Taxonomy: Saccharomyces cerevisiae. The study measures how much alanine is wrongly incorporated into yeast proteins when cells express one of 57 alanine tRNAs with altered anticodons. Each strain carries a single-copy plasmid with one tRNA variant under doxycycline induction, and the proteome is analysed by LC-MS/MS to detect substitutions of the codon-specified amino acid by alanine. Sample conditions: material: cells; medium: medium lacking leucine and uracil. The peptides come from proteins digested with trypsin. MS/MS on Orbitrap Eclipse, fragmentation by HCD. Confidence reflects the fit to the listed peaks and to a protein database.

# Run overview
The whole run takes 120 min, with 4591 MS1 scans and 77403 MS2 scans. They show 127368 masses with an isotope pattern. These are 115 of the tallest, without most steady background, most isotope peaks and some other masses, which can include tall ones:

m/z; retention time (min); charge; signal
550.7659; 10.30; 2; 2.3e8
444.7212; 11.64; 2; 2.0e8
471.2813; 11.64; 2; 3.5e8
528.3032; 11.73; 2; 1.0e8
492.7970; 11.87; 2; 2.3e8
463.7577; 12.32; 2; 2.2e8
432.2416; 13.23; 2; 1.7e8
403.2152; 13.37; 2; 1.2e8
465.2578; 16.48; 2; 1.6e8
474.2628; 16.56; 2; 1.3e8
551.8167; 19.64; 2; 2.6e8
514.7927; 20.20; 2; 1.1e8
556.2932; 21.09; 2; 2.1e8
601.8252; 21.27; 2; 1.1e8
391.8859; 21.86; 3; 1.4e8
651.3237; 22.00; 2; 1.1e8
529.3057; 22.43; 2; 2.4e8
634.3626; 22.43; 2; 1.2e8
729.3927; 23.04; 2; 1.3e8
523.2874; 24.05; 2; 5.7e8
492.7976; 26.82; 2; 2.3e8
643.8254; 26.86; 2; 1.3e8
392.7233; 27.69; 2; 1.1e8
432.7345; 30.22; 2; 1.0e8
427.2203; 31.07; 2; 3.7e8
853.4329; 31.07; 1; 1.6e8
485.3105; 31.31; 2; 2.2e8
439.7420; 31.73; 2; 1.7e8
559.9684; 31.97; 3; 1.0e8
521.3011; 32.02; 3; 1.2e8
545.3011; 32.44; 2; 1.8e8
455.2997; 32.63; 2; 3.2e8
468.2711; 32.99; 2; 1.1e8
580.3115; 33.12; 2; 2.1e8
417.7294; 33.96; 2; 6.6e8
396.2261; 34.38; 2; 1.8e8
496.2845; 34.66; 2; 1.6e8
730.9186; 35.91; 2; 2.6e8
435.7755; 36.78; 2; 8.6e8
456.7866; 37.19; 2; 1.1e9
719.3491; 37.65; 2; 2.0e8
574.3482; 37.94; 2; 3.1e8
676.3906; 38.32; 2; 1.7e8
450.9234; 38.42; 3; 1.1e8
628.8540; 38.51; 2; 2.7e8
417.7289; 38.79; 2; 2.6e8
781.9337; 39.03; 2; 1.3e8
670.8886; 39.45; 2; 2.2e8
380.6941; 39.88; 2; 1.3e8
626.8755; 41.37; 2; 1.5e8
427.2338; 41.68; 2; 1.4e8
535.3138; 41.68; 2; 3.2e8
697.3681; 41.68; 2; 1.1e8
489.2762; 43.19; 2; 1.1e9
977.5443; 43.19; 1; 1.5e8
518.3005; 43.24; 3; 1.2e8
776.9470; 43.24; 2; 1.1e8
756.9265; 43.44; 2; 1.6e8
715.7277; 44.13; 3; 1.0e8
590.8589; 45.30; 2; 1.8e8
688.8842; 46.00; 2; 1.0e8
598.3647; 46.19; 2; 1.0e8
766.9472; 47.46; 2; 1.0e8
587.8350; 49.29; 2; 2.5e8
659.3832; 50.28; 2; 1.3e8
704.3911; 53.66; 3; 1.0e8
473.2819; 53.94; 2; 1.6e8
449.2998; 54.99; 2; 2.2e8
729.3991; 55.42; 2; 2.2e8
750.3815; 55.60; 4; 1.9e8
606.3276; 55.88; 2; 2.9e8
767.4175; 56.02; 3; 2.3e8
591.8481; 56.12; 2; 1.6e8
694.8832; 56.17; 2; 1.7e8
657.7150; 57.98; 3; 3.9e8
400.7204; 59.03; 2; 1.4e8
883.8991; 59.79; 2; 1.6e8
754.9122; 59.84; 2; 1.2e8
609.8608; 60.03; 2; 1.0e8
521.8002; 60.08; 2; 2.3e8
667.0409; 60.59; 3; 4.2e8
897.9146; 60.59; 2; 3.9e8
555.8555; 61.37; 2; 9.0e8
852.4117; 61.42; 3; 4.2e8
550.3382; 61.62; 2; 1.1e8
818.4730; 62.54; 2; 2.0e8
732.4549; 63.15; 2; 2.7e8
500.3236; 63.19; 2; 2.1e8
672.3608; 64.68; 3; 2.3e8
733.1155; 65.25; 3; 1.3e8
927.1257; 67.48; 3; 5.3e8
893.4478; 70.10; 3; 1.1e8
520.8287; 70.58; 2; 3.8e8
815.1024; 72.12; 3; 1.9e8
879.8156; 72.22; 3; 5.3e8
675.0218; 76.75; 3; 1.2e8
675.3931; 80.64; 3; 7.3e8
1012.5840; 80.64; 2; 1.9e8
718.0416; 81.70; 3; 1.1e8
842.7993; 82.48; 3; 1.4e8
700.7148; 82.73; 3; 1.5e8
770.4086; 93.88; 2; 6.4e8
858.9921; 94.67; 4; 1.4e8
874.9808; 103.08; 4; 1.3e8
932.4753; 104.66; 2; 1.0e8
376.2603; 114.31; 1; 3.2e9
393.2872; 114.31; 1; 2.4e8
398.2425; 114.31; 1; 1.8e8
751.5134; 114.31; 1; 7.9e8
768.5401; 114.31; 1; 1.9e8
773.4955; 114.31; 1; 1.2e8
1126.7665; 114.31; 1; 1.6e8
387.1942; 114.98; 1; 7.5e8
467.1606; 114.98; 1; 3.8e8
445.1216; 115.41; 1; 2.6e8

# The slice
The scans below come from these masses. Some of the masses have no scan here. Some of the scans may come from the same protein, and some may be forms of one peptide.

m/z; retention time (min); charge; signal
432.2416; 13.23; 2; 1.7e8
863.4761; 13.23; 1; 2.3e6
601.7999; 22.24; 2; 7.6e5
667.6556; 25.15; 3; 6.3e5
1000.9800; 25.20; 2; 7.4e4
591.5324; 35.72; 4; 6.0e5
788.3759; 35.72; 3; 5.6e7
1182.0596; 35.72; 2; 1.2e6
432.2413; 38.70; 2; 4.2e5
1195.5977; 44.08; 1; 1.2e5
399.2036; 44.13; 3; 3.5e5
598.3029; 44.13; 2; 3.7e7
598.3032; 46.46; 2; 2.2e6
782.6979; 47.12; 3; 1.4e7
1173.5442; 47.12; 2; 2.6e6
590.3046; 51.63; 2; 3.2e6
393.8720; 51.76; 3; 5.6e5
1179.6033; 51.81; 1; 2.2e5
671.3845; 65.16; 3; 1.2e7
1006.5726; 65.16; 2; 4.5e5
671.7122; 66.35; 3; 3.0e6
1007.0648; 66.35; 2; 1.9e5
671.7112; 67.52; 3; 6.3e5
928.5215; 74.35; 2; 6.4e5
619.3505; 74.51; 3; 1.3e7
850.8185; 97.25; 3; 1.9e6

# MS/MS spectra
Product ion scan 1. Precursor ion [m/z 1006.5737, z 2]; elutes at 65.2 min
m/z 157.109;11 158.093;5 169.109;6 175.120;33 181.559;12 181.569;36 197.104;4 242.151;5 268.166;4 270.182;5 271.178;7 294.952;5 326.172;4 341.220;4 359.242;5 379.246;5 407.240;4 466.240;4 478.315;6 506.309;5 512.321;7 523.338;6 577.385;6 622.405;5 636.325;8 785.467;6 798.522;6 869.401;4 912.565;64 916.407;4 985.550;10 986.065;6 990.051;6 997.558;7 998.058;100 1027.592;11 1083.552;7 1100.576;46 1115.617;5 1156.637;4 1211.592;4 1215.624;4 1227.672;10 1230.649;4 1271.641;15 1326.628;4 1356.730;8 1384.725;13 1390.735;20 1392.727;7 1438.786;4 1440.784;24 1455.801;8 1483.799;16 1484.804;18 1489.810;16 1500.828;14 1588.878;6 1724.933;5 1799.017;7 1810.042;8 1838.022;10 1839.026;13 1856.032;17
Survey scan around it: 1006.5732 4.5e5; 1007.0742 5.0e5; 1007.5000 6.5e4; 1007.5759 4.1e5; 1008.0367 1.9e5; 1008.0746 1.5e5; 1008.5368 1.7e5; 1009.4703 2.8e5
Interpreted peaks: 157.109 is y1-H2O+, 158.093 is y1-NH3+, 175.120 is y1+, 197.104 is b2-NH3+, 242.151 is int. K[Acetyl]A, 268.166 is int. GPL, 270.182 is int. VK[Acetyl], 271.178 is y2-NH3+, 341.220 is int. VK[Acetyl]A, 359.242 is y3+, 407.240 is b4-NH3+, 506.309 is b5-NH3+, 512.321 is y4-NH3+, 523.338 is b5+, 622.405 is b6+, 636.325 is b12++, 785.467 is b7+, 798.522 is y7+, 912.565 is y8+, 985.550 is b9+, 997.558 is p-H2O++, 998.058 is p-NH3++, 1027.592 is y9+, 1083.552 is b10-NH3+, 1100.576 is b10+, 1156.637 is y10+, 1227.672 is y11+, 1271.641 is b12+, 1356.730 is a13+, 1384.725 is b13+, 1390.735 is y12+, 1455.801 is a14+, 1483.799 is b14+, 1484.804 is b14+ isotope, 1489.810 is y13+, 1588.878 is y14+, 1724.933 is b16+, 1799.017 is y16+, 1838.022 is b17+, 1839.026 is b17+ isotope, 1856.032 is y17+
Sequences that fit:
* RGPLVVYAEDNGIVK[Acetyl]ALR	confident
Protein: Large ribosomal subunit protein uL4A (RPL4A, P10664) (or a close relative)

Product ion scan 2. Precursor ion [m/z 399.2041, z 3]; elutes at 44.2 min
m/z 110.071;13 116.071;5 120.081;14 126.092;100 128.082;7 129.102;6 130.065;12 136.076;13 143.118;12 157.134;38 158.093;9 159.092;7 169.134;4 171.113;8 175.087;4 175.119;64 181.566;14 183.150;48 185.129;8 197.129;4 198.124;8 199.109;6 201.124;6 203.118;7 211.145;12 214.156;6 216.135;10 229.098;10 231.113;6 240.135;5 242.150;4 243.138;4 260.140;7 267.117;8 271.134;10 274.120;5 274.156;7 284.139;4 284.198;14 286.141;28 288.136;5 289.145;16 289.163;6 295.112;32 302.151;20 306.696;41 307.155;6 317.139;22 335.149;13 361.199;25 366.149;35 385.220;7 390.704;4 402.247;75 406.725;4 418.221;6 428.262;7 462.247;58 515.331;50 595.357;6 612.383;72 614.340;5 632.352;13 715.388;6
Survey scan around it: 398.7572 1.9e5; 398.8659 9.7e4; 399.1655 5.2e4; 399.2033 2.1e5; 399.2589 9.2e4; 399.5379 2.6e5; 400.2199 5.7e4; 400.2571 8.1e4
Interpreted peaks: 120.081 is imm. F, 126.092 is imm. K(ac)-NH3, 143.118 is imm. K(ac), 158.093 is y1-NH3+, 159.092 is imm. W, 175.119 is y1+, 231.113 is b2-CH4SO+, 267.117 is a2+, 295.112 is b2+, 302.151 is b3-CH4SO+, 361.199 is y2+, 366.149 is b3+, 406.725 is y6-H2O++, 462.247 is y3+, 614.340 is y4-H2O+, 632.352 is y4+, 715.388 is y5-H2O+
Sequences that fit:
* M[Oxidation]FAPTK[Acetyl]TWR	confident
Protein: Large ribosomal subunit protein uL4A (RPL4A, P10664) (or a close relative)

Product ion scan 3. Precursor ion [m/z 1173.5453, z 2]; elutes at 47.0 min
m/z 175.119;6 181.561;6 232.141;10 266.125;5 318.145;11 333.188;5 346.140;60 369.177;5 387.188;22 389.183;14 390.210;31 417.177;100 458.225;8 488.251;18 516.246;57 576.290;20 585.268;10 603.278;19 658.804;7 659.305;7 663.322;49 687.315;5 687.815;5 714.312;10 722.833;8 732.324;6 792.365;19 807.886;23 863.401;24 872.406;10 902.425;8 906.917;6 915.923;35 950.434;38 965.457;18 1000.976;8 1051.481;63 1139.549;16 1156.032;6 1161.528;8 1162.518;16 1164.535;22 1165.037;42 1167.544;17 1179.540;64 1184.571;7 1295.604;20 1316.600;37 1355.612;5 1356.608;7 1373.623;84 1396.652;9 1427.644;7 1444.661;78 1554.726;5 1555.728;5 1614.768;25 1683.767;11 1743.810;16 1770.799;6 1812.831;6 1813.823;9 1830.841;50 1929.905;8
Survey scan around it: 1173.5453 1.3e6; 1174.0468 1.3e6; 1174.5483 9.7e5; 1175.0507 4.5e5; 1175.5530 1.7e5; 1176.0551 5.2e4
Interpreted peaks: 175.119 is y1+, 232.141 is y2+, 266.125 is int. HQ, 318.145 is a3+, 333.188 is y3+, 346.140 is b3+, 369.177 is int. SEK[Acetyl]-H2O, 387.188 is int. SEK[Acetyl], 389.183 is a4+, 390.210 is y4+, 417.177 is b4+, 458.225 is int. SEK[Acetyl]A, 488.251 is a5+, 516.246 is b5+, 576.290 is y5+, 585.268 is b6-H2O+, 603.278 is b6+, 658.804 is y12++, 659.305 is y12++ isotope, 663.322 is y6+, 687.315 is y13++, 687.815 is y13++ isotope, 714.312 is b7-H2O+, 722.833 is y14++, 732.324 is b7+, 792.365 is y7+, 807.886 is y15++, 863.401 is y8+, 872.406 is y16++, 902.425 is b8+, 906.917 is y17-H2O++, 915.923 is y17++, 950.434 is y9+, 965.457 is y18++, 1000.976 is y19++, 1051.481 is y10+, 1139.549 is a11+, 1161.528 is y11-H2O+, 1162.518 is y11-NH3+, 1164.535 is p-H2O++, 1165.037 is p-NH3++, 1167.544 is b11+, 1179.540 is y11+, 1295.604 is b12+, 1316.600 is y12+, 1355.612 is y13-H2O+, 1356.608 is y13-H2O+ isotope, 1373.623 is y13+, 1396.652 is b13+, 1427.644 is y14-NH3+, 1444.661 is y14+, 1554.726 is b15+, 1555.728 is b15+ isotope, 1614.768 is y15+, 1683.767 is b16+, 1743.810 is y16+, 1770.799 is b17+, 1812.831 is y17-H2O+, 1813.823 is y17-NH3+, 1830.841 is y17+, 1929.905 is y18+
Sequences that fit:
* [Gln->pyro-Glu]-QAYAVSEK[Acetyl]AGHQTSAESWGTGR	confident
Protein: Large ribosomal subunit protein uL4A (RPL4A, P10664) (or a close relative)

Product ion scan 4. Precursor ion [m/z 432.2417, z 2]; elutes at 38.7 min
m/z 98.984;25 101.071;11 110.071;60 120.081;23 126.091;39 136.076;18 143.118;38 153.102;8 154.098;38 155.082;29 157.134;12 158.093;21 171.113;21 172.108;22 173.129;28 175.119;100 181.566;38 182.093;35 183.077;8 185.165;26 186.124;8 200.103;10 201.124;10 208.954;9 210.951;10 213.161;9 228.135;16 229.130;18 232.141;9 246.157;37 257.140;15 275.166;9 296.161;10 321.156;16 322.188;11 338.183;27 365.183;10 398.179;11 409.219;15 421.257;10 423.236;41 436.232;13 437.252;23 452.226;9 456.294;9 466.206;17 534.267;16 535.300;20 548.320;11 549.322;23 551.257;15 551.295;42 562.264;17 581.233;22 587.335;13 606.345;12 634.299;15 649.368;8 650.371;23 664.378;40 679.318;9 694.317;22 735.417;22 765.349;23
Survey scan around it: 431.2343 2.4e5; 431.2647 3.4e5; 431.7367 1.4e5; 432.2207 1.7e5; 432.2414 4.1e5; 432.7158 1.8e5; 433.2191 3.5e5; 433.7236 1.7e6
Interpreted peaks: 101.071 is a2+, 126.091 is imm. K(ac)-NH3, 136.076 is imm. Y, 143.118 is imm. K(ac), 158.093 is y1-NH3+, 175.119 is y1+, 321.156 is y2-NH3+, 338.183 is y2+, 423.236 is p-H2O++, 735.417 is y5+
Sequences that fit:
* AGK[Acetyl]GK[Acetyl]YR	likely
Protein: Large ribosomal subunit protein uL4A (RPL4A, P10664) (or a close relative), if the peptide is right

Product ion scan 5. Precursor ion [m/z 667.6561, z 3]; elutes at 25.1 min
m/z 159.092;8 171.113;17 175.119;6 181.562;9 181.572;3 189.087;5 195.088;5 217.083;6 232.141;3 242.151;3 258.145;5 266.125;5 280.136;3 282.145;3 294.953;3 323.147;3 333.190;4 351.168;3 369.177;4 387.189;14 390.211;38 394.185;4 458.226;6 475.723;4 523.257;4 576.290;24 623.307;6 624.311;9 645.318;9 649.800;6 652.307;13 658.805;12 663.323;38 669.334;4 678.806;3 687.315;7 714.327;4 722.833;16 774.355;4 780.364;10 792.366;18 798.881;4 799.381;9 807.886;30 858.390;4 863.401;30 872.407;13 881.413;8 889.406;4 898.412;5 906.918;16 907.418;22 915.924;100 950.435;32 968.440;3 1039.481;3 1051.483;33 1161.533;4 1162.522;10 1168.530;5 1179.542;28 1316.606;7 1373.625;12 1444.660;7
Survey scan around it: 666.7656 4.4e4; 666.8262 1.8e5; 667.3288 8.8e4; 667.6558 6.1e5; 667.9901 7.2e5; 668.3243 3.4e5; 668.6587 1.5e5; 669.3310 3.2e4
Against scan 3, the neutral mass is about 345.13 Da lighter. The peaks in common include that scan's y12++, y13+, y13++, y14+, y14++, y15++, y16++ and y17++. Moved by the same mass: scan 3's b5+ to 171.113 (b2+ here), b6+ to 258.145 (b3+ here), b7+ to 387.189 (b4+ here).
Interpreted peaks: 159.092 is imm. W, 171.113 is b2+, 175.119 is y1+, 189.087 is int. TS, 195.088 is int. GH, 217.083 is int. SE, 232.141 is y2+, 242.151 is int. K[Acetyl]A, 258.145 is b3+, 266.125 is int. HQ, 280.136 is y5-NH3++, 323.147 is int. GHQ, 333.190 is y3+, 369.177 is b4-H2O+, 387.189 is b4+, 390.211 is y4+, 394.185 is int. AGHQ, 458.226 is int. SEK[Acetyl]A, 475.723 is y9++, 576.290 is y5+, 645.318 is y6-H2O+, 649.800 is y12-H2O++, 658.805 is y12++, 663.323 is y6+, 678.806 is y13-NH3++, 687.315 is y13++, 714.327 is y14-NH3++, 722.833 is y14++, 774.355 is y7-H2O+, 792.366 is y7+, 798.881 is y15-H2O++, 799.381 is y15-NH3++, 807.886 is y15++, 863.401 is y8+, 872.407 is y16++, 906.918 is y17-H2O++, 907.418 is y17-NH3++, 915.924 is y17++, 950.435 is y9+, 1051.483 is y10+, 1161.533 is y11-H2O+, 1162.522 is y11-NH3+, 1179.542 is y11+, 1316.606 is y12+, 1373.625 is y13+, 1444.660 is y14+
Sequences that fit:
* AVSEK[Acetyl]AGHQTSAESWGTGR	confident
Protein: Large ribosomal subunit protein uL4A (RPL4A, P10664) (or a close relative)

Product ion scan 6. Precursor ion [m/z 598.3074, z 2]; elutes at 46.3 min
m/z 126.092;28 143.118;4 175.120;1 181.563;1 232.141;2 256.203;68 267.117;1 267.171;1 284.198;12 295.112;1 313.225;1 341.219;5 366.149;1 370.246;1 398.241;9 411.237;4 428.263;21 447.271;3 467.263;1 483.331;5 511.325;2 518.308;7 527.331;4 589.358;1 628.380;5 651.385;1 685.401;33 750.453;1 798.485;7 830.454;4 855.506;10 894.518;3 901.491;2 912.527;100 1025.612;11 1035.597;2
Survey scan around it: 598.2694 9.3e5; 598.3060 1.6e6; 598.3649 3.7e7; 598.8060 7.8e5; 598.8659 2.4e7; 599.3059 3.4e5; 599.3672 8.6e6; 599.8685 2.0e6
The same neutral mass as scan 2, in a different charge state, but 2 min later. Shared peaks include scan 2's b2+, b3+ and y1+.
Interpreted peaks: 126.092 is imm. K(ac)-NH3, 143.118 is imm. K(ac), 175.120 is y1+, 267.117 is a2+, 295.112 is b2+, 366.149 is b3+, 830.454 is y6+, 901.491 is y7+
Sequences that fit:
* M[Oxidation]FAPTK[Acetyl]TWR	probable
Protein: Large ribosomal subunit protein uL4A (RPL4A, P10664) (or a close relative)

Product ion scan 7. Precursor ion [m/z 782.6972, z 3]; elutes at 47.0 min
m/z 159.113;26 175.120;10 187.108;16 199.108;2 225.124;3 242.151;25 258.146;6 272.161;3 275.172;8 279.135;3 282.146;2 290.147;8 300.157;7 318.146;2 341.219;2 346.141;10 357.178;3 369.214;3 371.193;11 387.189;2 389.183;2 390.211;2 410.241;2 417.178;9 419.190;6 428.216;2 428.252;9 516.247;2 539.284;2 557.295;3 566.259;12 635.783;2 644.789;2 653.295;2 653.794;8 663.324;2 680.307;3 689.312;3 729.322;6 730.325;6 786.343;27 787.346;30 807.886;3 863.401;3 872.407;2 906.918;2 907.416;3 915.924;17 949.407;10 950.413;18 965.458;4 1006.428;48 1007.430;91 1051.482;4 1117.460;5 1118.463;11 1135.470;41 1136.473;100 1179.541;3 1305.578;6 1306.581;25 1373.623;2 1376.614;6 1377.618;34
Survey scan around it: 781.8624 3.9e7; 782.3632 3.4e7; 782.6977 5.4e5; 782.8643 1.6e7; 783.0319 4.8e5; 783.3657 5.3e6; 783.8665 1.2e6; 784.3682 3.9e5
The same neutral mass as scan 3, at another charge and at about the same time. Recurring here: scan 3's y8+, y10+, y11+, y13+, y15++, y16++, y17++ and y18++.
Interpreted peaks: 175.120 is y1+, 318.146 is a3+, 346.141 is b3+, 389.183 is a4+, 390.211 is y4+, 417.178 is b4+, 516.247 is b5+, 663.324 is y6+, 807.886 is y15++, 863.401 is y8+, 872.407 is y16++, 906.918 is y17-H2O++, 907.416 is y17-NH3++, 915.924 is y17++, 965.458 is y18++, 1051.482 is y10+, 1179.541 is y11+, 1373.623 is y13+
Sequences that fit:
* [Gln->pyro-Glu]-QAYAVSEK[Acetyl]AGHQTSAESWGTGR	probable
Protein: Large ribosomal subunit protein uL4A (RPL4A, P10664) (or a close relative)

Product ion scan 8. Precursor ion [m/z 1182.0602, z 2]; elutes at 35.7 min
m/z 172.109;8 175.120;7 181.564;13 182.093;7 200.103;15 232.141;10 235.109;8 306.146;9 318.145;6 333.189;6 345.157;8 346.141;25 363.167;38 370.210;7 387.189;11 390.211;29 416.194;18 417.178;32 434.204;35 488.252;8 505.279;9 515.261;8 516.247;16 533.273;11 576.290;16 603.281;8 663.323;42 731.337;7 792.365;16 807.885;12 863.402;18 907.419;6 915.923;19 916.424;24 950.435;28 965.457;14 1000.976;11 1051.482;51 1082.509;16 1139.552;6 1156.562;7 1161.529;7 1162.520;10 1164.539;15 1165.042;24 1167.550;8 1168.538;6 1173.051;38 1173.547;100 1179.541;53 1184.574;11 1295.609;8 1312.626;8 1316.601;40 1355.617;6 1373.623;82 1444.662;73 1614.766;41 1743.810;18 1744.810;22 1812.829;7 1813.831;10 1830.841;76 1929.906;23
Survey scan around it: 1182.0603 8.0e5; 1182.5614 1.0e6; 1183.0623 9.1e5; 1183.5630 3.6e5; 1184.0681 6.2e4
Relative to scan 3, the neutral mass is about 17.03 Da heavier. Recurring here: that scan's y15+, y15++, y16+, y17+, y17++, y18+, y18++ and y19++. Moved by the same mass: that scan's b3+ to 363.167, b4+ to 434.204, b5+ to 533.273, b11+ to 1184.574, b12+ to 1312.626.
Interpreted peaks: 172.109 is a2+, 175.120 is y1+, 182.093 is b2-H2O+, 200.103 is b2+, 232.141 is y2+, 235.109 is int. AY, 306.146 is int. AYA, 333.189 is y3+, 345.157 is b3-H2O+, 346.141 is b3-NH3+, 363.167 is b3+, 387.189 is int. SEK[Acetyl], 390.211 is y4+, 416.194 is b4-H2O+, 417.178 is b4-NH3+, 434.204 is b4+, 505.279 is a5+, 515.261 is b5-H2O+, 516.247 is b5-NH3+, 533.273 is b5+, 576.290 is y5+, 603.281 is b6-NH3+, 663.323 is y6+, 731.337 is b7-H2O+, 792.365 is y7+, 807.885 is y15++, 863.402 is y8+, 907.419 is y17-NH3++, 915.923 is y17++, 916.424 is y17++ isotope, 950.435 is y9+, 965.457 is y18++, 1000.976 is y19++, 1051.482 is y10+, 1082.509 is y20++, 1161.529 is y11-H2O+, 1162.520 is y11-NH3+, 1167.550 is b11-NH3+, 1173.051 is p-H2O++, 1173.547 is p-NH3++, 1179.541 is y11+, 1184.574 is b11+, 1295.609 is b12-NH3+, 1312.626 is b12+, 1316.601 is y12+, 1355.617 is y13-H2O+, 1373.623 is y13+, 1444.662 is y14+, 1614.766 is y15+, 1743.810 is y16+, 1744.810 is y16+ isotope, 1812.829 is y17-H2O+, 1813.831 is y17-H2O+ isotope, 1830.841 is y17+, 1929.906 is y18+
Sequences that fit:
* QAYAVSEK[Acetyl]AGHQTSAESWGTGR	confident
Protein: Large ribosomal subunit protein uL4A (RPL4A, P10664) (or a close relative)

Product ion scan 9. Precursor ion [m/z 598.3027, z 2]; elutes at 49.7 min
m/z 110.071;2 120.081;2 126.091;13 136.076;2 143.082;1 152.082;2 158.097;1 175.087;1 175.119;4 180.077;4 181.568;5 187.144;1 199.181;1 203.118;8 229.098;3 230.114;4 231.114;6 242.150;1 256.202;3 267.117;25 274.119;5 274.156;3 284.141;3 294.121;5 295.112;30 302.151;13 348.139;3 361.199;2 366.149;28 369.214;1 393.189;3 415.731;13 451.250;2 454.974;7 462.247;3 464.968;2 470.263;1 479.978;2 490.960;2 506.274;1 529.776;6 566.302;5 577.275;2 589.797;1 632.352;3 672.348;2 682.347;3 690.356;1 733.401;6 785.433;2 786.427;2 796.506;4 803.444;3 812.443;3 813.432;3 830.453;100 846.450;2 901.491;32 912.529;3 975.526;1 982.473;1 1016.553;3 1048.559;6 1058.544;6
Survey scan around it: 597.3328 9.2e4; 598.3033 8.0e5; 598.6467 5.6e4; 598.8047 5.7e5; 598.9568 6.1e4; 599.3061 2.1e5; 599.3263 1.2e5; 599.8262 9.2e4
Same neutral mass as scan 2, in a different charge state, but 6 min later. The peaks in common include scan 2's b2+, b3+, y1+, y2+, y3+ and y4+.
Interpreted peaks: 120.081 is imm. F, 126.091 is imm. K(ac)-NH3, 175.119 is y1+, 231.114 is b2-CH4SO+, 267.117 is a2+, 295.112 is b2+, 302.151 is b3-CH4SO+, 348.139 is b3-H2O+, 361.199 is y2+, 366.149 is b3+, 369.214 is int. PTK[Acetyl], 415.731 is y6++, 451.250 is y7++, 462.247 is y3+, 470.263 is int. PTK[Acetyl]T, 566.302 is p-CH4SO++, 632.352 is y4+, 733.401 is y5+, 812.443 is y6-H2O+, 813.432 is y6-NH3+, 830.453 is y6+, 901.491 is y7+, 1048.559 is y8+
Sequences that fit:
* M[Oxidation]FAPTK[Acetyl]TWR	confident
Protein: Large ribosomal subunit protein uL4A (RPL4A, P10664) (or a close relative)

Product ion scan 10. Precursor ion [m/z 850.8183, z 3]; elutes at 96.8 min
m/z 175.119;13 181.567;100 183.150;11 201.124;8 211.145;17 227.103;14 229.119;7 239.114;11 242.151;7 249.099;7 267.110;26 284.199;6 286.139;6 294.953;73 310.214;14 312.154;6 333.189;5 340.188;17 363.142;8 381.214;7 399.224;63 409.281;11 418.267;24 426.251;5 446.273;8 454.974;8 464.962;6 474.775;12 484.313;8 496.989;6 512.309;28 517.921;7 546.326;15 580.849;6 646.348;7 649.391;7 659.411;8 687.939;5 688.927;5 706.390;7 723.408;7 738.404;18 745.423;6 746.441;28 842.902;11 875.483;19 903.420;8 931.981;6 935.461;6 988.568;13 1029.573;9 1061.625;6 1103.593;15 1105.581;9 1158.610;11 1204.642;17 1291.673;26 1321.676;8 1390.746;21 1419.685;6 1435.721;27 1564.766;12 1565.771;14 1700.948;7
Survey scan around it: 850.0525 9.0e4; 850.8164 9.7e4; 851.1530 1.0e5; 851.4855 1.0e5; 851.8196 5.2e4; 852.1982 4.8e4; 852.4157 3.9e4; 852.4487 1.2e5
Interpreted peaks: 201.124 is a2+, 229.119 is b2+, 310.214 is int. PLV, 340.188 is int. IPE, 381.214 is b3-H2O+, 399.224 is b3+, 409.281 is int. PLVV, 418.267 is y3+, 426.251 is b7++, 474.775 is b8++, 484.313 is a4+, 512.309 is b4+, 546.326 is y4+, 580.849 is b10++, 646.348 is y11++, 649.391 is int. PEIPLV, 659.411 is y5+, 738.404 is b6+, 746.441 is y6+, 875.483 is y7+, 988.568 is y8+, 1061.625 is b9+, 1103.593 is y9+, 1204.642 is y10+, 1291.673 is y11+, 1390.746 is y12+
Sequences that fit:
* VEK[Acetyl]IPEIPLVVSTDLESIQK[Acetyl]TK	probable
* VEK[Acetyl]IPEIPLVVSTDLESIQKTK[Acetyl]	unlikely
Protein: Large ribosomal subunit protein uL4A (RPL4A, P10664) (or a close relative)

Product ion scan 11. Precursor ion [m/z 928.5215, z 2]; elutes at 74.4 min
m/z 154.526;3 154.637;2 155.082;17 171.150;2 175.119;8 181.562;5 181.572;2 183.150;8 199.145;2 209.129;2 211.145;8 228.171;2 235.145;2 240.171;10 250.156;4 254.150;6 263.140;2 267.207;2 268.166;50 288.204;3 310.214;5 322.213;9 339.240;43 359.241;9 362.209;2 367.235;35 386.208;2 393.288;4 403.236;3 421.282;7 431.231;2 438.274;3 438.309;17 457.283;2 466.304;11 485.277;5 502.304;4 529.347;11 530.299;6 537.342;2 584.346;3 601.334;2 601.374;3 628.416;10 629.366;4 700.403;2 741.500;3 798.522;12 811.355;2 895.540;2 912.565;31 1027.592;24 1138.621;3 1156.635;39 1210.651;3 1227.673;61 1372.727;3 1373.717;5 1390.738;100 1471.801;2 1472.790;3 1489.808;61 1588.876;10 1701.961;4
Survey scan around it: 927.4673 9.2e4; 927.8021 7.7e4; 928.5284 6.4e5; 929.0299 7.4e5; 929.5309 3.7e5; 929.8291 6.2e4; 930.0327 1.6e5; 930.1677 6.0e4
Relative to scan 1, the neutral mass is about 156.10 Da lighter. Recurring here: scan 1's y7+, y8+, y9+, y10+, y11+, y12+, y13+ and y14+. Moved by the same mass: scan 1's b5+ to 367.235 (b4+ here), b6+ to 466.304 (b5+ here), b7+ to 629.366 (b6+ here).
Interpreted peaks: 155.082 is b2+, 171.150 is int. VV-CO, 175.119 is y1+, 183.150 is int. PL-CO, 199.145 is int. VV, 211.145 is int. PL, 235.145 is int. VY-CO, 240.171 is a3+, 250.156 is b3-H2O+, 263.140 is int. VY, 268.166 is b3+, 288.204 is y2+, 310.214 is int. PLV, 339.240 is a4+, 359.241 is y3+, 362.209 is int. VVY, 367.235 is b4+, 438.309 is a5+, 466.304 is b5+, 529.347 is y4+, 601.374 is a6+, 628.416 is y5+, 629.366 is b6+, 700.403 is b7+, 741.500 is y6+, 798.522 is y7+, 895.540 is y8-NH3+, 912.565 is y8+, 1027.592 is y9+, 1138.621 is y10-H2O+, 1156.635 is y10+, 1210.651 is y11-NH3+, 1227.673 is y11+, 1372.727 is y12-H2O+, 1373.717 is y12-NH3+, 1390.738 is y12+, 1471.801 is y13-H2O+, 1472.790 is y13-NH3+, 1489.808 is y13+, 1588.876 is y14+, 1701.961 is y15+
Sequences that fit:
* GPLVVYAEDNGIVK[Acetyl]ALR	confident
Protein: Large ribosomal subunit protein uL4A (RPL4A, P10664) (or a close relative)

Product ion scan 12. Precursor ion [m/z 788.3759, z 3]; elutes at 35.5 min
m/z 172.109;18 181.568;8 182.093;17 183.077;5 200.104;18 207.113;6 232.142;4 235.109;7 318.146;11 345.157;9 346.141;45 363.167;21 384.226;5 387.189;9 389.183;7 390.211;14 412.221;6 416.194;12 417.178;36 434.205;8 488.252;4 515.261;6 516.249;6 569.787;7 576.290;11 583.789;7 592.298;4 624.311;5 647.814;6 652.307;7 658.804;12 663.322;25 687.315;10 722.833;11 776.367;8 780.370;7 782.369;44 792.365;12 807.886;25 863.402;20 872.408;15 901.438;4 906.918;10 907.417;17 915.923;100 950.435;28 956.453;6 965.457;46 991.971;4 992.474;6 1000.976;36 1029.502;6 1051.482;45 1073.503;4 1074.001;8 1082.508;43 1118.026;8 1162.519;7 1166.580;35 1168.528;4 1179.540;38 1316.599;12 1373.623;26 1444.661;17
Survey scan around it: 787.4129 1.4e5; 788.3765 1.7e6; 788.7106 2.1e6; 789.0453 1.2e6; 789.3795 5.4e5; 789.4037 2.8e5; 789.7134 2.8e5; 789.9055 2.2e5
Same neutral mass as scan 8, in a different charge state and at about the same time. Recurring here: scan 8's y12+, y13+, y14+, y15++, y17++, y18++, y19++ and y20++.
Interpreted peaks: 172.109 is a2+, 182.093 is b2-H2O+, 183.077 is b2-NH3+, 200.104 is b2+, 207.113 is int. AY-CO, 232.142 is y2+, 235.109 is int. AY, 345.157 is b3-H2O+, 346.141 is b3-NH3+, 363.167 is b3+, 387.189 is int. SEK[Acetyl], 390.211 is y4+, 416.194 is b4-H2O+, 417.178 is b4-NH3+, 434.205 is b4+, 515.261 is b5-H2O+, 516.249 is b5-NH3+, 576.290 is y5+, 583.789 is b11-H2O++, 647.814 is b12-H2O++, 658.804 is y12++, 663.322 is y6+, 687.315 is y13++, 722.833 is y14++, 782.369 is p-H2O+++, 792.365 is y7+, 807.886 is y15++, 863.402 is y8+, 872.408 is y16++, 901.438 is b8-H2O+, 906.918 is y17-H2O++, 907.417 is y17-NH3++, 915.923 is y17++, 950.435 is y9+, 956.453 is y18-H2O++, 965.457 is y18++, 991.971 is y19-H2O++, 992.474 is y19-H2O++ isotope, 1000.976 is y19++, 1029.502 is b10-H2O+, 1051.482 is y10+, 1073.503 is y20-H2O++, 1074.001 is y20-NH3++, 1082.508 is y20++, 1118.026 is y21++, 1162.519 is y11-NH3+, 1179.540 is y11+, 1316.599 is y12+, 1373.623 is y13+, 1444.661 is y14+
Sequences that fit:
* QAYAVSEK[Acetyl]AGHQTSAESWGTGR	confident
Protein: Large ribosomal subunit protein uL4A (RPL4A, P10664) (or a close relative)

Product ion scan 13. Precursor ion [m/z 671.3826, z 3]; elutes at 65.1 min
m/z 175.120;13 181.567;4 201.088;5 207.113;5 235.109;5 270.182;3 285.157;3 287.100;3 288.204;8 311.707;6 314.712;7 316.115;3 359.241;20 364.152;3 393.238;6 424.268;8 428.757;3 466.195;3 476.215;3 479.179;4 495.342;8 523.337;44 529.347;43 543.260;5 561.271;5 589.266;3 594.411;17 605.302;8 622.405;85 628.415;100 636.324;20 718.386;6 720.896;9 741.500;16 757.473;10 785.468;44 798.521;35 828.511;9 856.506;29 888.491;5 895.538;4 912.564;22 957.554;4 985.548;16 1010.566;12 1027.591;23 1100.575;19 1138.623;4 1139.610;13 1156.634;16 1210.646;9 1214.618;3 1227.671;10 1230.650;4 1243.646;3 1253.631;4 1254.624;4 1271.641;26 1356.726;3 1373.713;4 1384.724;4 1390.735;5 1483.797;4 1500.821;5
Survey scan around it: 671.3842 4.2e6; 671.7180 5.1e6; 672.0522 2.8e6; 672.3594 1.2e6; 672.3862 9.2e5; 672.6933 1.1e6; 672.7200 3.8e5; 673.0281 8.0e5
Same neutral mass as scan 1, at another charge and at about the same time. Shared peaks include that scan's y1+, y3+, y7+, y8+, y9+, y10+, y11+ and y12+.
Interpreted peaks: 175.120 is y1+, 201.088 is int. AE, 207.113 is int. YA-CO, 235.109 is int. YA, 270.182 is int. VK[Acetyl], 285.157 is int. NGI, 287.100 is int. DNG, 288.204 is y2+, 311.707 is b6++, 314.712 is y5++, 316.115 is int. AED, 359.241 is y3+, 364.152 is int. YAE, 393.238 is b7++, 424.268 is b4+, 428.757 is b8++, 479.179 is int. YAED, 495.342 is a5+, 523.337 is b5+, 529.347 is y4+, 594.411 is a6+, 622.405 is b6+, 628.415 is y5+, 636.324 is b12++, 741.500 is y6+, 757.473 is a7+, 785.468 is b7+, 798.521 is y7+, 828.511 is a8+, 856.506 is b8+, 895.538 is y8-NH3+, 912.564 is y8+, 957.554 is a9+, 985.548 is b9+, 1010.566 is y9-NH3+, 1027.591 is y9+, 1100.575 is b10+, 1138.623 is y10-H2O+, 1139.610 is y10-NH3+, 1156.634 is y10+, 1210.646 is y11-NH3+, 1214.618 is b11+, 1227.671 is y11+, 1243.646 is a12+, 1253.631 is b12-H2O+, 1254.624 is b12-NH3+, 1271.641 is b12+, 1356.726 is a13+, 1373.713 is y12-NH3+, 1384.724 is b13+, 1390.735 is y12+, 1483.797 is b14+
Sequences that fit:
* RGPLVVYAEDNGIVK[Acetyl]ALR	confident
Protein: Large ribosomal subunit protein uL4A (RPL4A, P10664) (or a close relative)

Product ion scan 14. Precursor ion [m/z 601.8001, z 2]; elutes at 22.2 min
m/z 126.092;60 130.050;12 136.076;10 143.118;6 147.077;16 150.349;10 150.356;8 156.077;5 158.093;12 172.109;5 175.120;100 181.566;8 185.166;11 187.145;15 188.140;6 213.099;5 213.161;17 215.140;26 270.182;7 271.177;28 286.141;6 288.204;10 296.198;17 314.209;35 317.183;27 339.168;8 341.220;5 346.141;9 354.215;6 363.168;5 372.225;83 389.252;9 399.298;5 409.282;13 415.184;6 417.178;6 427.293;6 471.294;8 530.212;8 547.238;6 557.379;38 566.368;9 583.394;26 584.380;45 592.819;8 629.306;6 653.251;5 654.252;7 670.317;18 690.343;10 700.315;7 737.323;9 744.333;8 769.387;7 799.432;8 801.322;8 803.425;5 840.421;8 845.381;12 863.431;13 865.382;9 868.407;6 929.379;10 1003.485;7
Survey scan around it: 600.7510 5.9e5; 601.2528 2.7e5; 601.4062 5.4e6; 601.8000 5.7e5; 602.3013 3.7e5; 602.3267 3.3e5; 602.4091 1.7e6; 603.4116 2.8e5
Against scan 8, the neutral mass is about 1160.52 Da lighter. Recurring here: that scan's b3+. Moved by the same mass: that scan's y12+ to 156.077 (y1+ here), y13+ to 213.099 (y2+ here), y17+ to 670.317 (y6+ here), y18+ to 769.387 (y7+ here).
Interpreted peaks: 126.092 is imm. K(ac)-NH3, 136.076 is imm. Y, 143.118 is imm. K(ac), 156.077 is y1+, 172.109 is a2+, 213.099 is y2+, 346.141 is b3-NH3+, 363.168 is b3+, 417.178 is b4-NH3+, 670.317 is y6+, 769.387 is y7+, 840.421 is y8+, 1003.485 is y9+
Sequences that fit:
* QAYAVSEK[Acetyl]AGH	likely
Protein: Large ribosomal subunit protein uL4A (RPL4A, P10664) (or a close relative), if the peptide is right

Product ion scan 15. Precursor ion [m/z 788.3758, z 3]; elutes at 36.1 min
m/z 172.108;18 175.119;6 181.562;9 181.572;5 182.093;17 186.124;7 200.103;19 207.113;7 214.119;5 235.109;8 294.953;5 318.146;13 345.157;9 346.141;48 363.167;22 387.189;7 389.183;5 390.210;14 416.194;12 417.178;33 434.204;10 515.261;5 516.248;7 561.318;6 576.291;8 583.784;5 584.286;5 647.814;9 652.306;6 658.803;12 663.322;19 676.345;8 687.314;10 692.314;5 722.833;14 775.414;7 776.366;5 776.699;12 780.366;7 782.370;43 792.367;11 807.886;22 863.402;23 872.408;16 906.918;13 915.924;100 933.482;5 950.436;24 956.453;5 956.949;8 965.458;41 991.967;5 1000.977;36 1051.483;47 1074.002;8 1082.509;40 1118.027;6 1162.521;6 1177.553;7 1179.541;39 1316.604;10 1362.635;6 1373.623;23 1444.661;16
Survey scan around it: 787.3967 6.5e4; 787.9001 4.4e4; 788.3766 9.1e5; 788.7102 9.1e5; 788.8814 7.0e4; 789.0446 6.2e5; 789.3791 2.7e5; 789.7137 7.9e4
The same neutral mass as scan 8, in a different charge state and at about the same time. Recurring here: that scan's y12+, y13+, y14+, y15++, y17++, y18++, y19++ and y20++.
Interpreted peaks: 172.108 is a2+, 175.119 is y1+, 182.093 is b2-H2O+, 200.103 is b2+, 207.113 is int. AY-CO, 235.109 is int. AY, 345.157 is b3-H2O+, 346.141 is b3-NH3+, 363.167 is b3+, 387.189 is int. SEK[Acetyl], 390.210 is y4+, 416.194 is b4-H2O+, 417.178 is b4-NH3+, 434.204 is b4+, 515.261 is b5-H2O+, 516.248 is b5-NH3+, 576.291 is y5+, 583.784 is b11-H2O++, 584.286 is b11-H2O++ isotope, 647.814 is b12-H2O++, 658.803 is y12++, 663.322 is y6+, 687.314 is y13++, 722.833 is y14++, 782.370 is p-H2O+++, 792.367 is y7+, 807.886 is y15++, 863.402 is y8+, 872.408 is y16++, 906.918 is y17-H2O++, 915.924 is y17++, 950.436 is y9+, 956.453 is y18-H2O++, 956.949 is y18-NH3++, 965.458 is y18++, 991.967 is y19-H2O++, 1000.977 is y19++, 1051.483 is y10+, 1074.002 is y20-NH3++, 1082.509 is y20++, 1118.027 is y21++, 1162.521 is y11-NH3+, 1179.541 is y11+, 1316.604 is y12+, 1373.623 is y13+, 1444.661 is y14+
Sequences that fit:
* QAYAVSEK[Acetyl]AGHQTSAESWGTGR	confident
Protein: Large ribosomal subunit protein uL4A (RPL4A, P10664) (or a close relative)

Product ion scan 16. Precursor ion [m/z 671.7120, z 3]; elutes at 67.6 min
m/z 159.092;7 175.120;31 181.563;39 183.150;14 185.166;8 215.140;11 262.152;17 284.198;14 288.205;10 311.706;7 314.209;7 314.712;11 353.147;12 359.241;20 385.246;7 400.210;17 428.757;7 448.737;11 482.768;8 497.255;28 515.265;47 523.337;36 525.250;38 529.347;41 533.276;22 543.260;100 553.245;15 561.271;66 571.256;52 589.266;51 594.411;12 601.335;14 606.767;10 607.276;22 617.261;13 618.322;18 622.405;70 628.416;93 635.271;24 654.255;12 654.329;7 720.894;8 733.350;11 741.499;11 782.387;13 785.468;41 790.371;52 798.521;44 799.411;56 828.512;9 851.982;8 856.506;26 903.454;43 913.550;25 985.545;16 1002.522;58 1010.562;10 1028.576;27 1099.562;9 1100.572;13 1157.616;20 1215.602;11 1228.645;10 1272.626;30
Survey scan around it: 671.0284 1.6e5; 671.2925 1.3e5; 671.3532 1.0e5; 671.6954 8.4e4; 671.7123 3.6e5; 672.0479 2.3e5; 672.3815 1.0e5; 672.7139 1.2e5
Compared with scan 1, this peptide measures about 0.98 Da heavier. Shared peaks include scan 1's b5+, b6+, b7+, b9+, b10+, y1+ and y3+. Moved by the same mass: scan 1's y8+ to 913.550, y9+ to 1028.576, y10+ to 1157.616.
Interpreted peaks: 175.120 is y1+, 288.205 is y2+, 311.706 is b6++, 359.241 is y3+, 428.757 is b8++, 523.337 is b5+, 594.411 is a6+, 622.405 is b6+, 785.468 is b7+, 828.512 is a8+, 851.982 is y15++, 856.506 is b8+, 913.550 is y8+, 985.545 is b9+, 1028.576 is y9+, 1100.572 is b10+, 1157.616 is y10+
Sequences that fit:
* RGPLVVYAEDNGIVK[Carbamyl]ALR	likely
Protein: Large ribosomal subunit protein uL4A (RPL4A, P10664) (or a close relative), if the peptide is right

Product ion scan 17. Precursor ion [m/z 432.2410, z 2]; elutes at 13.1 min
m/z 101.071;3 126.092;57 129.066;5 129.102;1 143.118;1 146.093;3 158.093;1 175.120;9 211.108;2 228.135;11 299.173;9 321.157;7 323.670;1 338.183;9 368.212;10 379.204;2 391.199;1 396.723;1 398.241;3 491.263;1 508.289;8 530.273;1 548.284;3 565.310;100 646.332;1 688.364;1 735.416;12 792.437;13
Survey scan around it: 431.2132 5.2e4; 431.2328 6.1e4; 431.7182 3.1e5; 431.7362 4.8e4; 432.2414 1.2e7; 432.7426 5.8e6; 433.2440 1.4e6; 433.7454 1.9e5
Interpreted peaks: 101.071 is a2+, 126.092 is imm. K(ac)-NH3, 129.066 is b2+, 143.118 is imm. K(ac), 158.093 is y1-NH3+, 175.120 is y1+, 228.135 is int. GK[Acetyl], 299.173 is b3+, 321.157 is y2-NH3+, 338.183 is y2+, 368.212 is y5++, 391.199 is int. GK[Acetyl]Y, 396.723 is y6++, 398.241 is int. K[Acetyl]GK[Acetyl], 491.263 is y3-NH3+, 508.289 is y3+, 548.284 is y4-NH3+, 565.310 is y4+, 735.416 is y5+, 792.437 is y6+
Sequences that fit:
* AGK[Acetyl]GK[Acetyl]YR	probable
Protein: Large ribosomal subunit protein uL4A (RPL4A, P10664) (or a close relative)

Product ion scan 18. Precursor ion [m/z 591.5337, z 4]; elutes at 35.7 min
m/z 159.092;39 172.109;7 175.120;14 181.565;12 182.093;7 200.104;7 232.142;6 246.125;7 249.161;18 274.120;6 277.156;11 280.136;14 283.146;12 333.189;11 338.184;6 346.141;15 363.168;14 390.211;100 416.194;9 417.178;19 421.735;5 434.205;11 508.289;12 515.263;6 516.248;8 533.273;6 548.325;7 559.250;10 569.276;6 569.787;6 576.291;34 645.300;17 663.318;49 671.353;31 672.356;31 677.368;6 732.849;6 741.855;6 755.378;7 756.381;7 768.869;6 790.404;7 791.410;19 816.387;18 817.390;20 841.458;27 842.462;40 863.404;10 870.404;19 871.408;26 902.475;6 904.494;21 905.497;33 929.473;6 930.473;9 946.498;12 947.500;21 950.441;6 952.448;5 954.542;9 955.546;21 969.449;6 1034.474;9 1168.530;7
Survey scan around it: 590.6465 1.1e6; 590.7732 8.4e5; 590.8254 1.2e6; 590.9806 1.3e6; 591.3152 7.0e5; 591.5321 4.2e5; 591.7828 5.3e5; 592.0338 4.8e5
The same neutral mass as scan 15, at another charge and at about the same time. The peaks in common include scan 15's b3+, b4+, y1+, y4+, y5+, y6+, y8+ and y9+.
Interpreted peaks: 159.092 is imm. W, 172.109 is a2+, 175.120 is y1+, 182.093 is b2-H2O+, 200.104 is b2+, 232.142 is y2+, 246.125 is int. SW-CO, 274.120 is int. SW, 280.136 is y5-NH3++, 333.189 is y3+, 346.141 is b3-NH3+, 363.168 is b3+, 390.211 is y4+, 416.194 is b4-H2O+, 417.178 is b4-NH3+, 434.205 is b4+, 515.263 is b5-H2O+, 516.248 is b5-NH3+, 533.273 is b5+, 576.291 is y5+, 663.318 is y6+, 741.855 is b14-H2O++, 863.404 is y8+, 950.441 is y9+
Sequences that fit:
* QAYAVSEK[Acetyl]AGHQTSAESWGTGR	confident
Protein: Large ribosomal subunit protein uL4A (RPL4A, P10664) (or a close relative)

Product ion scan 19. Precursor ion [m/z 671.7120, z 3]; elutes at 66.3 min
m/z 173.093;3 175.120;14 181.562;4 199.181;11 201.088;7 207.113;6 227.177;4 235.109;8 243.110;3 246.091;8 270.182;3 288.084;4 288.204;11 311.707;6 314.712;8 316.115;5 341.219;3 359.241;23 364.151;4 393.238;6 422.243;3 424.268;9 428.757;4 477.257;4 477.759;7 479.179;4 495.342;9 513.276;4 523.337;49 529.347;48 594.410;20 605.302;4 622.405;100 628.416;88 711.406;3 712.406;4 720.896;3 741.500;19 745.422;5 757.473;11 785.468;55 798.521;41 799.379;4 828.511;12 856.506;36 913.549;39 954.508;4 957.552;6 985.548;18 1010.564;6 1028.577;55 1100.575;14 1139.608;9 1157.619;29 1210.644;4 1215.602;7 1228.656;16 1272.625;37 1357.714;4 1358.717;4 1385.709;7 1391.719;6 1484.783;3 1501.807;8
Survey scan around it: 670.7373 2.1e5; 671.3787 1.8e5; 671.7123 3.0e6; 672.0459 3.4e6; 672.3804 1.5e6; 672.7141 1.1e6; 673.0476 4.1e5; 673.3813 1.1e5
Against scan 1, the neutral mass is about 0.98 Da heavier. The peaks in common include that scan's b5+, b6+, b7+, b9+, b10+, y1+, y3+ and y7+. Moved by the same mass: that scan's b12+ to 1272.625, b13+ to 1385.709, b14+ to 1484.783, y8+ to 913.549, y9+ to 1028.577.
Interpreted peaks: 173.093 is int. AE-CO, 175.120 is y1+, 201.088 is int. AE, 207.113 is int. YA-CO, 235.109 is int. YA, 270.182 is int. VK[Acetyl], 288.084 is int. DN[Deamidated]G, 288.204 is y2+, 311.707 is b6++, 314.712 is y5++, 316.115 is int. AED, 341.219 is int. VK[Acetyl]A, 359.241 is y3+, 364.151 is int. YAE, 393.238 is b7++, 424.268 is b4+, 428.757 is b8++, 479.179 is int. YAED, 495.342 is a5+, 523.337 is b5+, 529.347 is y4+, 594.410 is a6+, 622.405 is b6+, 628.416 is y5+, 741.500 is y6+, 757.473 is a7+, 785.468 is b7+, 798.521 is y7+, 828.511 is a8+, 856.506 is b8+, 913.549 is y8+, 957.552 is a9+, 985.548 is b9+, 1010.564 is y9-H2O+, 1028.577 is y9+, 1100.575 is b10+, 1139.608 is y10-H2O+, 1157.619 is y10+, 1210.644 is y11-H2O+, 1215.602 is b11+, 1228.656 is y11+, 1272.625 is b12+, 1357.714 is a13+, 1358.717 is a13+ isotope, 1385.709 is b13+, 1391.719 is y12+, 1484.783 is b14+
Sequences that fit:
* RGPLVVYAEDN[Deamidated]GIVK[Acetyl]ALR	probable
Protein: Large ribosomal subunit protein uL4A (RPL4A, P10664) (or a close relative)

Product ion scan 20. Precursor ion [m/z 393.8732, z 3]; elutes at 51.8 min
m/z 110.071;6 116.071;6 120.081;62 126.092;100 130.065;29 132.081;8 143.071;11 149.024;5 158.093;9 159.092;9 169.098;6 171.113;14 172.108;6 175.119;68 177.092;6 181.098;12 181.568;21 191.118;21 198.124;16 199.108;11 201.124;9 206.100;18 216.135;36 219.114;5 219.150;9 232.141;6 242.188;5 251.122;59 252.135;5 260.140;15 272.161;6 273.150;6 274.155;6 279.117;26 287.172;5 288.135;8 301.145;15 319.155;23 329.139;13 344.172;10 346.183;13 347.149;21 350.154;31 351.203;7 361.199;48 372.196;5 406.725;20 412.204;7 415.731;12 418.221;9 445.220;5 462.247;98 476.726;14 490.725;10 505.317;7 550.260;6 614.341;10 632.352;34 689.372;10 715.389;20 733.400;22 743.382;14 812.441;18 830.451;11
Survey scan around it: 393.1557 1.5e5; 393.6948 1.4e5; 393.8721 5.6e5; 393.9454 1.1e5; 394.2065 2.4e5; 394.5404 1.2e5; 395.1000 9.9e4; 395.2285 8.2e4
Compared with scan 2, this peptide measures about 15.99 Da lighter. Shared peaks include that scan's y1+, y2+, y3+ and y4+. Shifted by that mass: that scan's b2+ to 279.117, b3+ to 350.154.
Interpreted peaks: 120.081 is imm. F, 126.092 is imm. K(ac)-NH3, 158.093 is y1-NH3+, 159.092 is imm. W, 169.098 is int. AP, 171.113 is int. PT-CO, 175.119 is y1+, 181.098 is int. PT-H2O, 191.118 is int. FA-CO, 199.108 is int. PT, 219.114 is int. FA, 251.122 is a2+, 260.140 is int. TW-CO, 272.161 is int. TK[Acetyl], 279.117 is b2+, 288.135 is int. TW, 344.172 is y2-NH3+, 350.154 is b3+, 361.199 is y2+, 406.725 is y6-H2O++, 415.731 is y6++, 445.220 is y3-NH3+, 462.247 is y3+, 614.341 is y4-H2O+, 632.352 is y4+, 715.389 is y5-H2O+, 733.400 is y5+, 812.441 is y6-H2O+, 830.451 is y6+
Sequences that fit:
* MFAPTK[Acetyl]TWR	confident
Protein: Large ribosomal subunit protein uL4A (RPL4A, P10664) (or a close relative)

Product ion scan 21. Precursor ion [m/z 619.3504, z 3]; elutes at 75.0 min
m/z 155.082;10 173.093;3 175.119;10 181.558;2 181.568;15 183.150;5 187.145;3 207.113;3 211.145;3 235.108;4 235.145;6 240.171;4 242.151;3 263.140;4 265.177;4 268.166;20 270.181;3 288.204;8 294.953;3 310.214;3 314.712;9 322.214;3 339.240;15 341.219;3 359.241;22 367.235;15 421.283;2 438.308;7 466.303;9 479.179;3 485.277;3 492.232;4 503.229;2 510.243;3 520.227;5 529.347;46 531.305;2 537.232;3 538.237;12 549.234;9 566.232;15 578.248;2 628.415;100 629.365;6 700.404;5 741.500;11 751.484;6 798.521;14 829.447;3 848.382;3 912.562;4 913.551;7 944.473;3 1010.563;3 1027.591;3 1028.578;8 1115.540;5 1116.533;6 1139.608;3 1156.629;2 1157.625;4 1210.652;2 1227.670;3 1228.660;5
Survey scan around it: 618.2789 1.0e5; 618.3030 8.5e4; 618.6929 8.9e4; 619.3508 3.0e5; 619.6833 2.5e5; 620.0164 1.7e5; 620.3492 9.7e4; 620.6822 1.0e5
The same neutral mass as scan 11, at another charge. Recurring here: that scan's y4+, y5+, y6+, y7+, y8+, y9+, y10+ and y11+.
Interpreted peaks: 155.082 is b2+, 175.119 is y1+, 183.150 is int. PL-CO, 207.113 is int. YA-CO, 211.145 is int. PL, 235.108 is int. YA, 235.145 is int. VY-CO, 240.171 is a3+, 242.151 is int. K[Acetyl]A, 263.140 is int. VY, 265.177 is y4++, 268.166 is b3+, 270.181 is int. VK[Acetyl], 288.204 is y2+, 310.214 is int. PLV, 314.712 is y5++, 339.240 is a4+, 341.219 is int. VK[Acetyl]A, 359.241 is y3+, 367.235 is b4+, 438.308 is a5+, 466.303 is b5+, 479.179 is int. YAED, 529.347 is y4+, 628.415 is y5+, 629.365 is b6+, 700.404 is b7+, 741.500 is y6+, 798.521 is y7+, 829.447 is b8+, 912.562 is y8+, 944.473 is b9+, 1010.563 is y9-NH3+, 1027.591 is y9+, 1115.540 is b11+, 1139.608 is y10-NH3+, 1156.629 is y10+, 1210.652 is y11-NH3+, 1227.670 is y11+
Sequences that fit:
* GPLVVYAEDNGIVK[Acetyl]ALR	confident
Protein: Large ribosomal subunit protein uL4A (RPL4A, P10664) (or a close relative)

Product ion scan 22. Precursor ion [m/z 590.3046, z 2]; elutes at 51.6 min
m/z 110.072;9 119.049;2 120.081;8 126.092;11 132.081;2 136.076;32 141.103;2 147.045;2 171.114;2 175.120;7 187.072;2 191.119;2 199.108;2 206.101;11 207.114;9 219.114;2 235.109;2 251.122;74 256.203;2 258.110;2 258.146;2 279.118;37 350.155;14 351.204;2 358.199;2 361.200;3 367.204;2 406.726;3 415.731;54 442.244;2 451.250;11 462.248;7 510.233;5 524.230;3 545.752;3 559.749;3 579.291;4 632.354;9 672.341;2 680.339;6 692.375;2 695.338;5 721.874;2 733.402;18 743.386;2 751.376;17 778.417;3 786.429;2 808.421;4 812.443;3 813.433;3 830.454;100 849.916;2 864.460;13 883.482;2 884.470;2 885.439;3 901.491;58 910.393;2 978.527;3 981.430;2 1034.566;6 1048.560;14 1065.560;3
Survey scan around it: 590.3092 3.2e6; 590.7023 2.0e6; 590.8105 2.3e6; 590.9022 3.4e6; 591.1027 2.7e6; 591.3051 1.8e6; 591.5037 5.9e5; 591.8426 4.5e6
Same neutral mass as scan 20, in a different charge state and at about the same time. The peaks in common include scan 20's b3+, y1+, y2+, y3+, y4+, y5+, y6+ and y6++.
Interpreted peaks: 120.081 is imm. F, 126.092 is imm. K(ac)-NH3, 171.114 is int. PT-CO, 175.120 is y1+, 191.119 is int. FA-CO, 199.108 is int. PT, 219.114 is int. FA, 251.122 is a2+, 279.118 is b2+, 350.155 is b3+, 358.199 is y5-H2O++, 361.200 is y2+, 367.204 is y5++, 406.726 is y6-H2O++, 415.731 is y6++, 442.244 is y7-H2O++, 451.250 is y7++, 462.248 is y3+, 632.354 is y4+, 733.402 is y5+, 812.443 is y6-H2O+, 813.433 is y6-NH3+, 830.454 is y6+, 883.482 is y7-H2O+, 884.470 is y7-NH3+, 901.491 is y7+, 1048.560 is y8+
Sequences that fit:
* MFAPTK[Acetyl]TWR	confident
Protein: Large ribosomal subunit protein uL4A (RPL4A, P10664) (or a close relative)

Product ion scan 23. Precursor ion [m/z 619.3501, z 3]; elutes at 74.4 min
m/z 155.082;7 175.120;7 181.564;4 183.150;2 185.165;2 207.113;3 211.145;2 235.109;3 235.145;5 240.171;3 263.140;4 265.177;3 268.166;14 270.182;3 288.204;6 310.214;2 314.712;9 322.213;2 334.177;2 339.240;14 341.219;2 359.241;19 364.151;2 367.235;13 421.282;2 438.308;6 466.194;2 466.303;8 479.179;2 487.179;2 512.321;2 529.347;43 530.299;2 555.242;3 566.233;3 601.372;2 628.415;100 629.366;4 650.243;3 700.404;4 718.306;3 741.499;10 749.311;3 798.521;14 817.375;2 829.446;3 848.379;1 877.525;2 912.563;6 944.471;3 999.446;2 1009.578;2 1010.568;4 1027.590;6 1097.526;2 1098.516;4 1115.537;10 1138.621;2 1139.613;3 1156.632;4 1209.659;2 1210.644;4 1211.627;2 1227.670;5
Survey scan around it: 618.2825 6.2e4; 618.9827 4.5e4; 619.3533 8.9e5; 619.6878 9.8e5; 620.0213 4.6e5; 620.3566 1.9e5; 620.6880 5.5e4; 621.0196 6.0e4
The same neutral mass as scan 11, in a different charge state and at about the same time. Recurring here: that scan's y4+, y5+, y6+, y7+, y8+, y9+, y10+ and y11+.
Interpreted peaks: 155.082 is b2+, 175.120 is y1+, 183.150 is int. PL-CO, 207.113 is int. YA-CO, 211.145 is int. PL, 235.109 is int. YA, 235.145 is int. VY-CO, 240.171 is a3+, 263.140 is int. VY, 265.177 is y4++, 268.166 is b3+, 270.182 is int. VK[Acetyl], 288.204 is y2+, 310.214 is int. PLV, 314.712 is y5++, 334.177 is int. VYA, 339.240 is a4+, 341.219 is int. VK[Acetyl]A, 359.241 is y3+, 364.151 is int. YAE, 367.235 is b4+, 438.308 is a5+, 466.303 is b5+, 479.179 is int. YAED, 512.321 is y4-NH3+, 529.347 is y4+, 530.299 is y14+++, 601.372 is a6+, 628.415 is y5+, 629.366 is b6+, 700.404 is b7+, 741.499 is y6+, 798.521 is y7+, 829.446 is b8+, 912.563 is y8+, 944.471 is b9+, 1009.578 is y9-H2O+, 1010.568 is y9-NH3+, 1027.590 is y9+, 1097.526 is b11-H2O+, 1098.516 is b11-NH3+, 1115.537 is b11+, 1138.621 is y10-H2O+, 1139.613 is y10-NH3+, 1156.632 is y10+, 1209.659 is y11-H2O+, 1210.644 is y11-NH3+, 1227.670 is y11+
Sequences that fit:
* GPLVVYAEDNGIVK[Acetyl]ALR	confident
Protein: Large ribosomal subunit protein uL4A (RPL4A, P10664) (or a close relative)

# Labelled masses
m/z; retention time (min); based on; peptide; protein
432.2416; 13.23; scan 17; AGK[Acetyl]GK[Acetyl]YR; RPL4A (or a close relative)
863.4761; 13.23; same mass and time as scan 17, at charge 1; AGK[Acetyl]GK[Acetyl]YR; RPL4A (or a close relative)
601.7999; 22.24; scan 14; QAYAVSEK[Acetyl]AGH (uncertain); RPL4A (or a close relative), if the peptide is right
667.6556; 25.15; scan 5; AVSEK[Acetyl]AGHQTSAESWGTGR; RPL4A (or a close relative)
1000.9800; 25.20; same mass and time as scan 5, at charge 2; AVSEK[Acetyl]AGHQTSAESWGTGR; RPL4A (or a close relative)
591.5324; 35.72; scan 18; QAYAVSEK[Acetyl]AGHQTSAESWGTGR; RPL4A (or a close relative)
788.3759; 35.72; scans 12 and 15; QAYAVSEK[Acetyl]AGHQTSAESWGTGR; RPL4A (or a close relative)
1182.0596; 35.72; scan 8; QAYAVSEK[Acetyl]AGHQTSAESWGTGR; RPL4A (or a close relative)
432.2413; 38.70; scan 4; AGK[Acetyl]GK[Acetyl]YR (uncertain); RPL4A (or a close relative), if the peptide is right
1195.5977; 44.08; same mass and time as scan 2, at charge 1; M[Oxidation]FAPTK[Acetyl]TWR; RPL4A (or a close relative)
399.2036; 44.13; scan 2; M[Oxidation]FAPTK[Acetyl]TWR; RPL4A (or a close relative)
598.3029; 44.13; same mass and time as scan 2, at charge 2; M[Oxidation]FAPTK[Acetyl]TWR; RPL4A (or a close relative)
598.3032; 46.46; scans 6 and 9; M[Oxidation]FAPTK[Acetyl]TWR; RPL4A (or a close relative)
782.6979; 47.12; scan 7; [Gln->pyro-Glu]-QAYAVSEK[Acetyl]AGHQTSAESWGTGR; RPL4A (or a close relative)
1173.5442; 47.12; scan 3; [Gln->pyro-Glu]-QAYAVSEK[Acetyl]AGHQTSAESWGTGR; RPL4A (or a close relative)
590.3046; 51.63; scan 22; MFAPTK[Acetyl]TWR; RPL4A (or a close relative)
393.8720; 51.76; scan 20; MFAPTK[Acetyl]TWR; RPL4A (or a close relative)
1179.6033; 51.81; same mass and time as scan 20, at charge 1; MFAPTK[Acetyl]TWR; RPL4A (or a close relative)
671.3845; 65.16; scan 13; RGPLVVYAEDNGIVK[Acetyl]ALR; RPL4A (or a close relative)
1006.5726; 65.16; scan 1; RGPLVVYAEDNGIVK[Acetyl]ALR; RPL4A (or a close relative)
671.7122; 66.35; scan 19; RGPLVVYAEDN[Deamidated]GIVK[Acetyl]ALR; RPL4A (or a close relative)
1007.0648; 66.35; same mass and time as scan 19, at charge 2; RGPLVVYAEDN[Deamidated]GIVK[Acetyl]ALR; RPL4A (or a close relative)
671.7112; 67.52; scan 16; RGPLVVYAEDNGIVK[Carbamyl]ALR (uncertain); RPL4A (or a close relative), if the peptide is right
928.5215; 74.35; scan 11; GPLVVYAEDNGIVK[Acetyl]ALR; RPL4A (or a close relative)
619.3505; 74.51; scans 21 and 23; GPLVVYAEDNGIVK[Acetyl]ALR; RPL4A (or a close relative)
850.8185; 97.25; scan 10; VEK[Acetyl]IPEIPLVVSTDLESIQK[Acetyl]TK (site uncertain); RPL4A (or a close relative)

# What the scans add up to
- Scans 1, 2, 3, 5, 6, 7, 8, 9, 10, 11, 12, 13, 15, 17, 18, 19, 20, 21, 22 and 23: 7 peptides of Large ribosomal subunit protein uL4A (RPL4A, P10664). These scans cover residues 48-69, 99-107, 142-163, 189-195 and 203-220 of its 362 residues. Each could also come from a close relative. Scans 4, 14 and 16 may belong here too.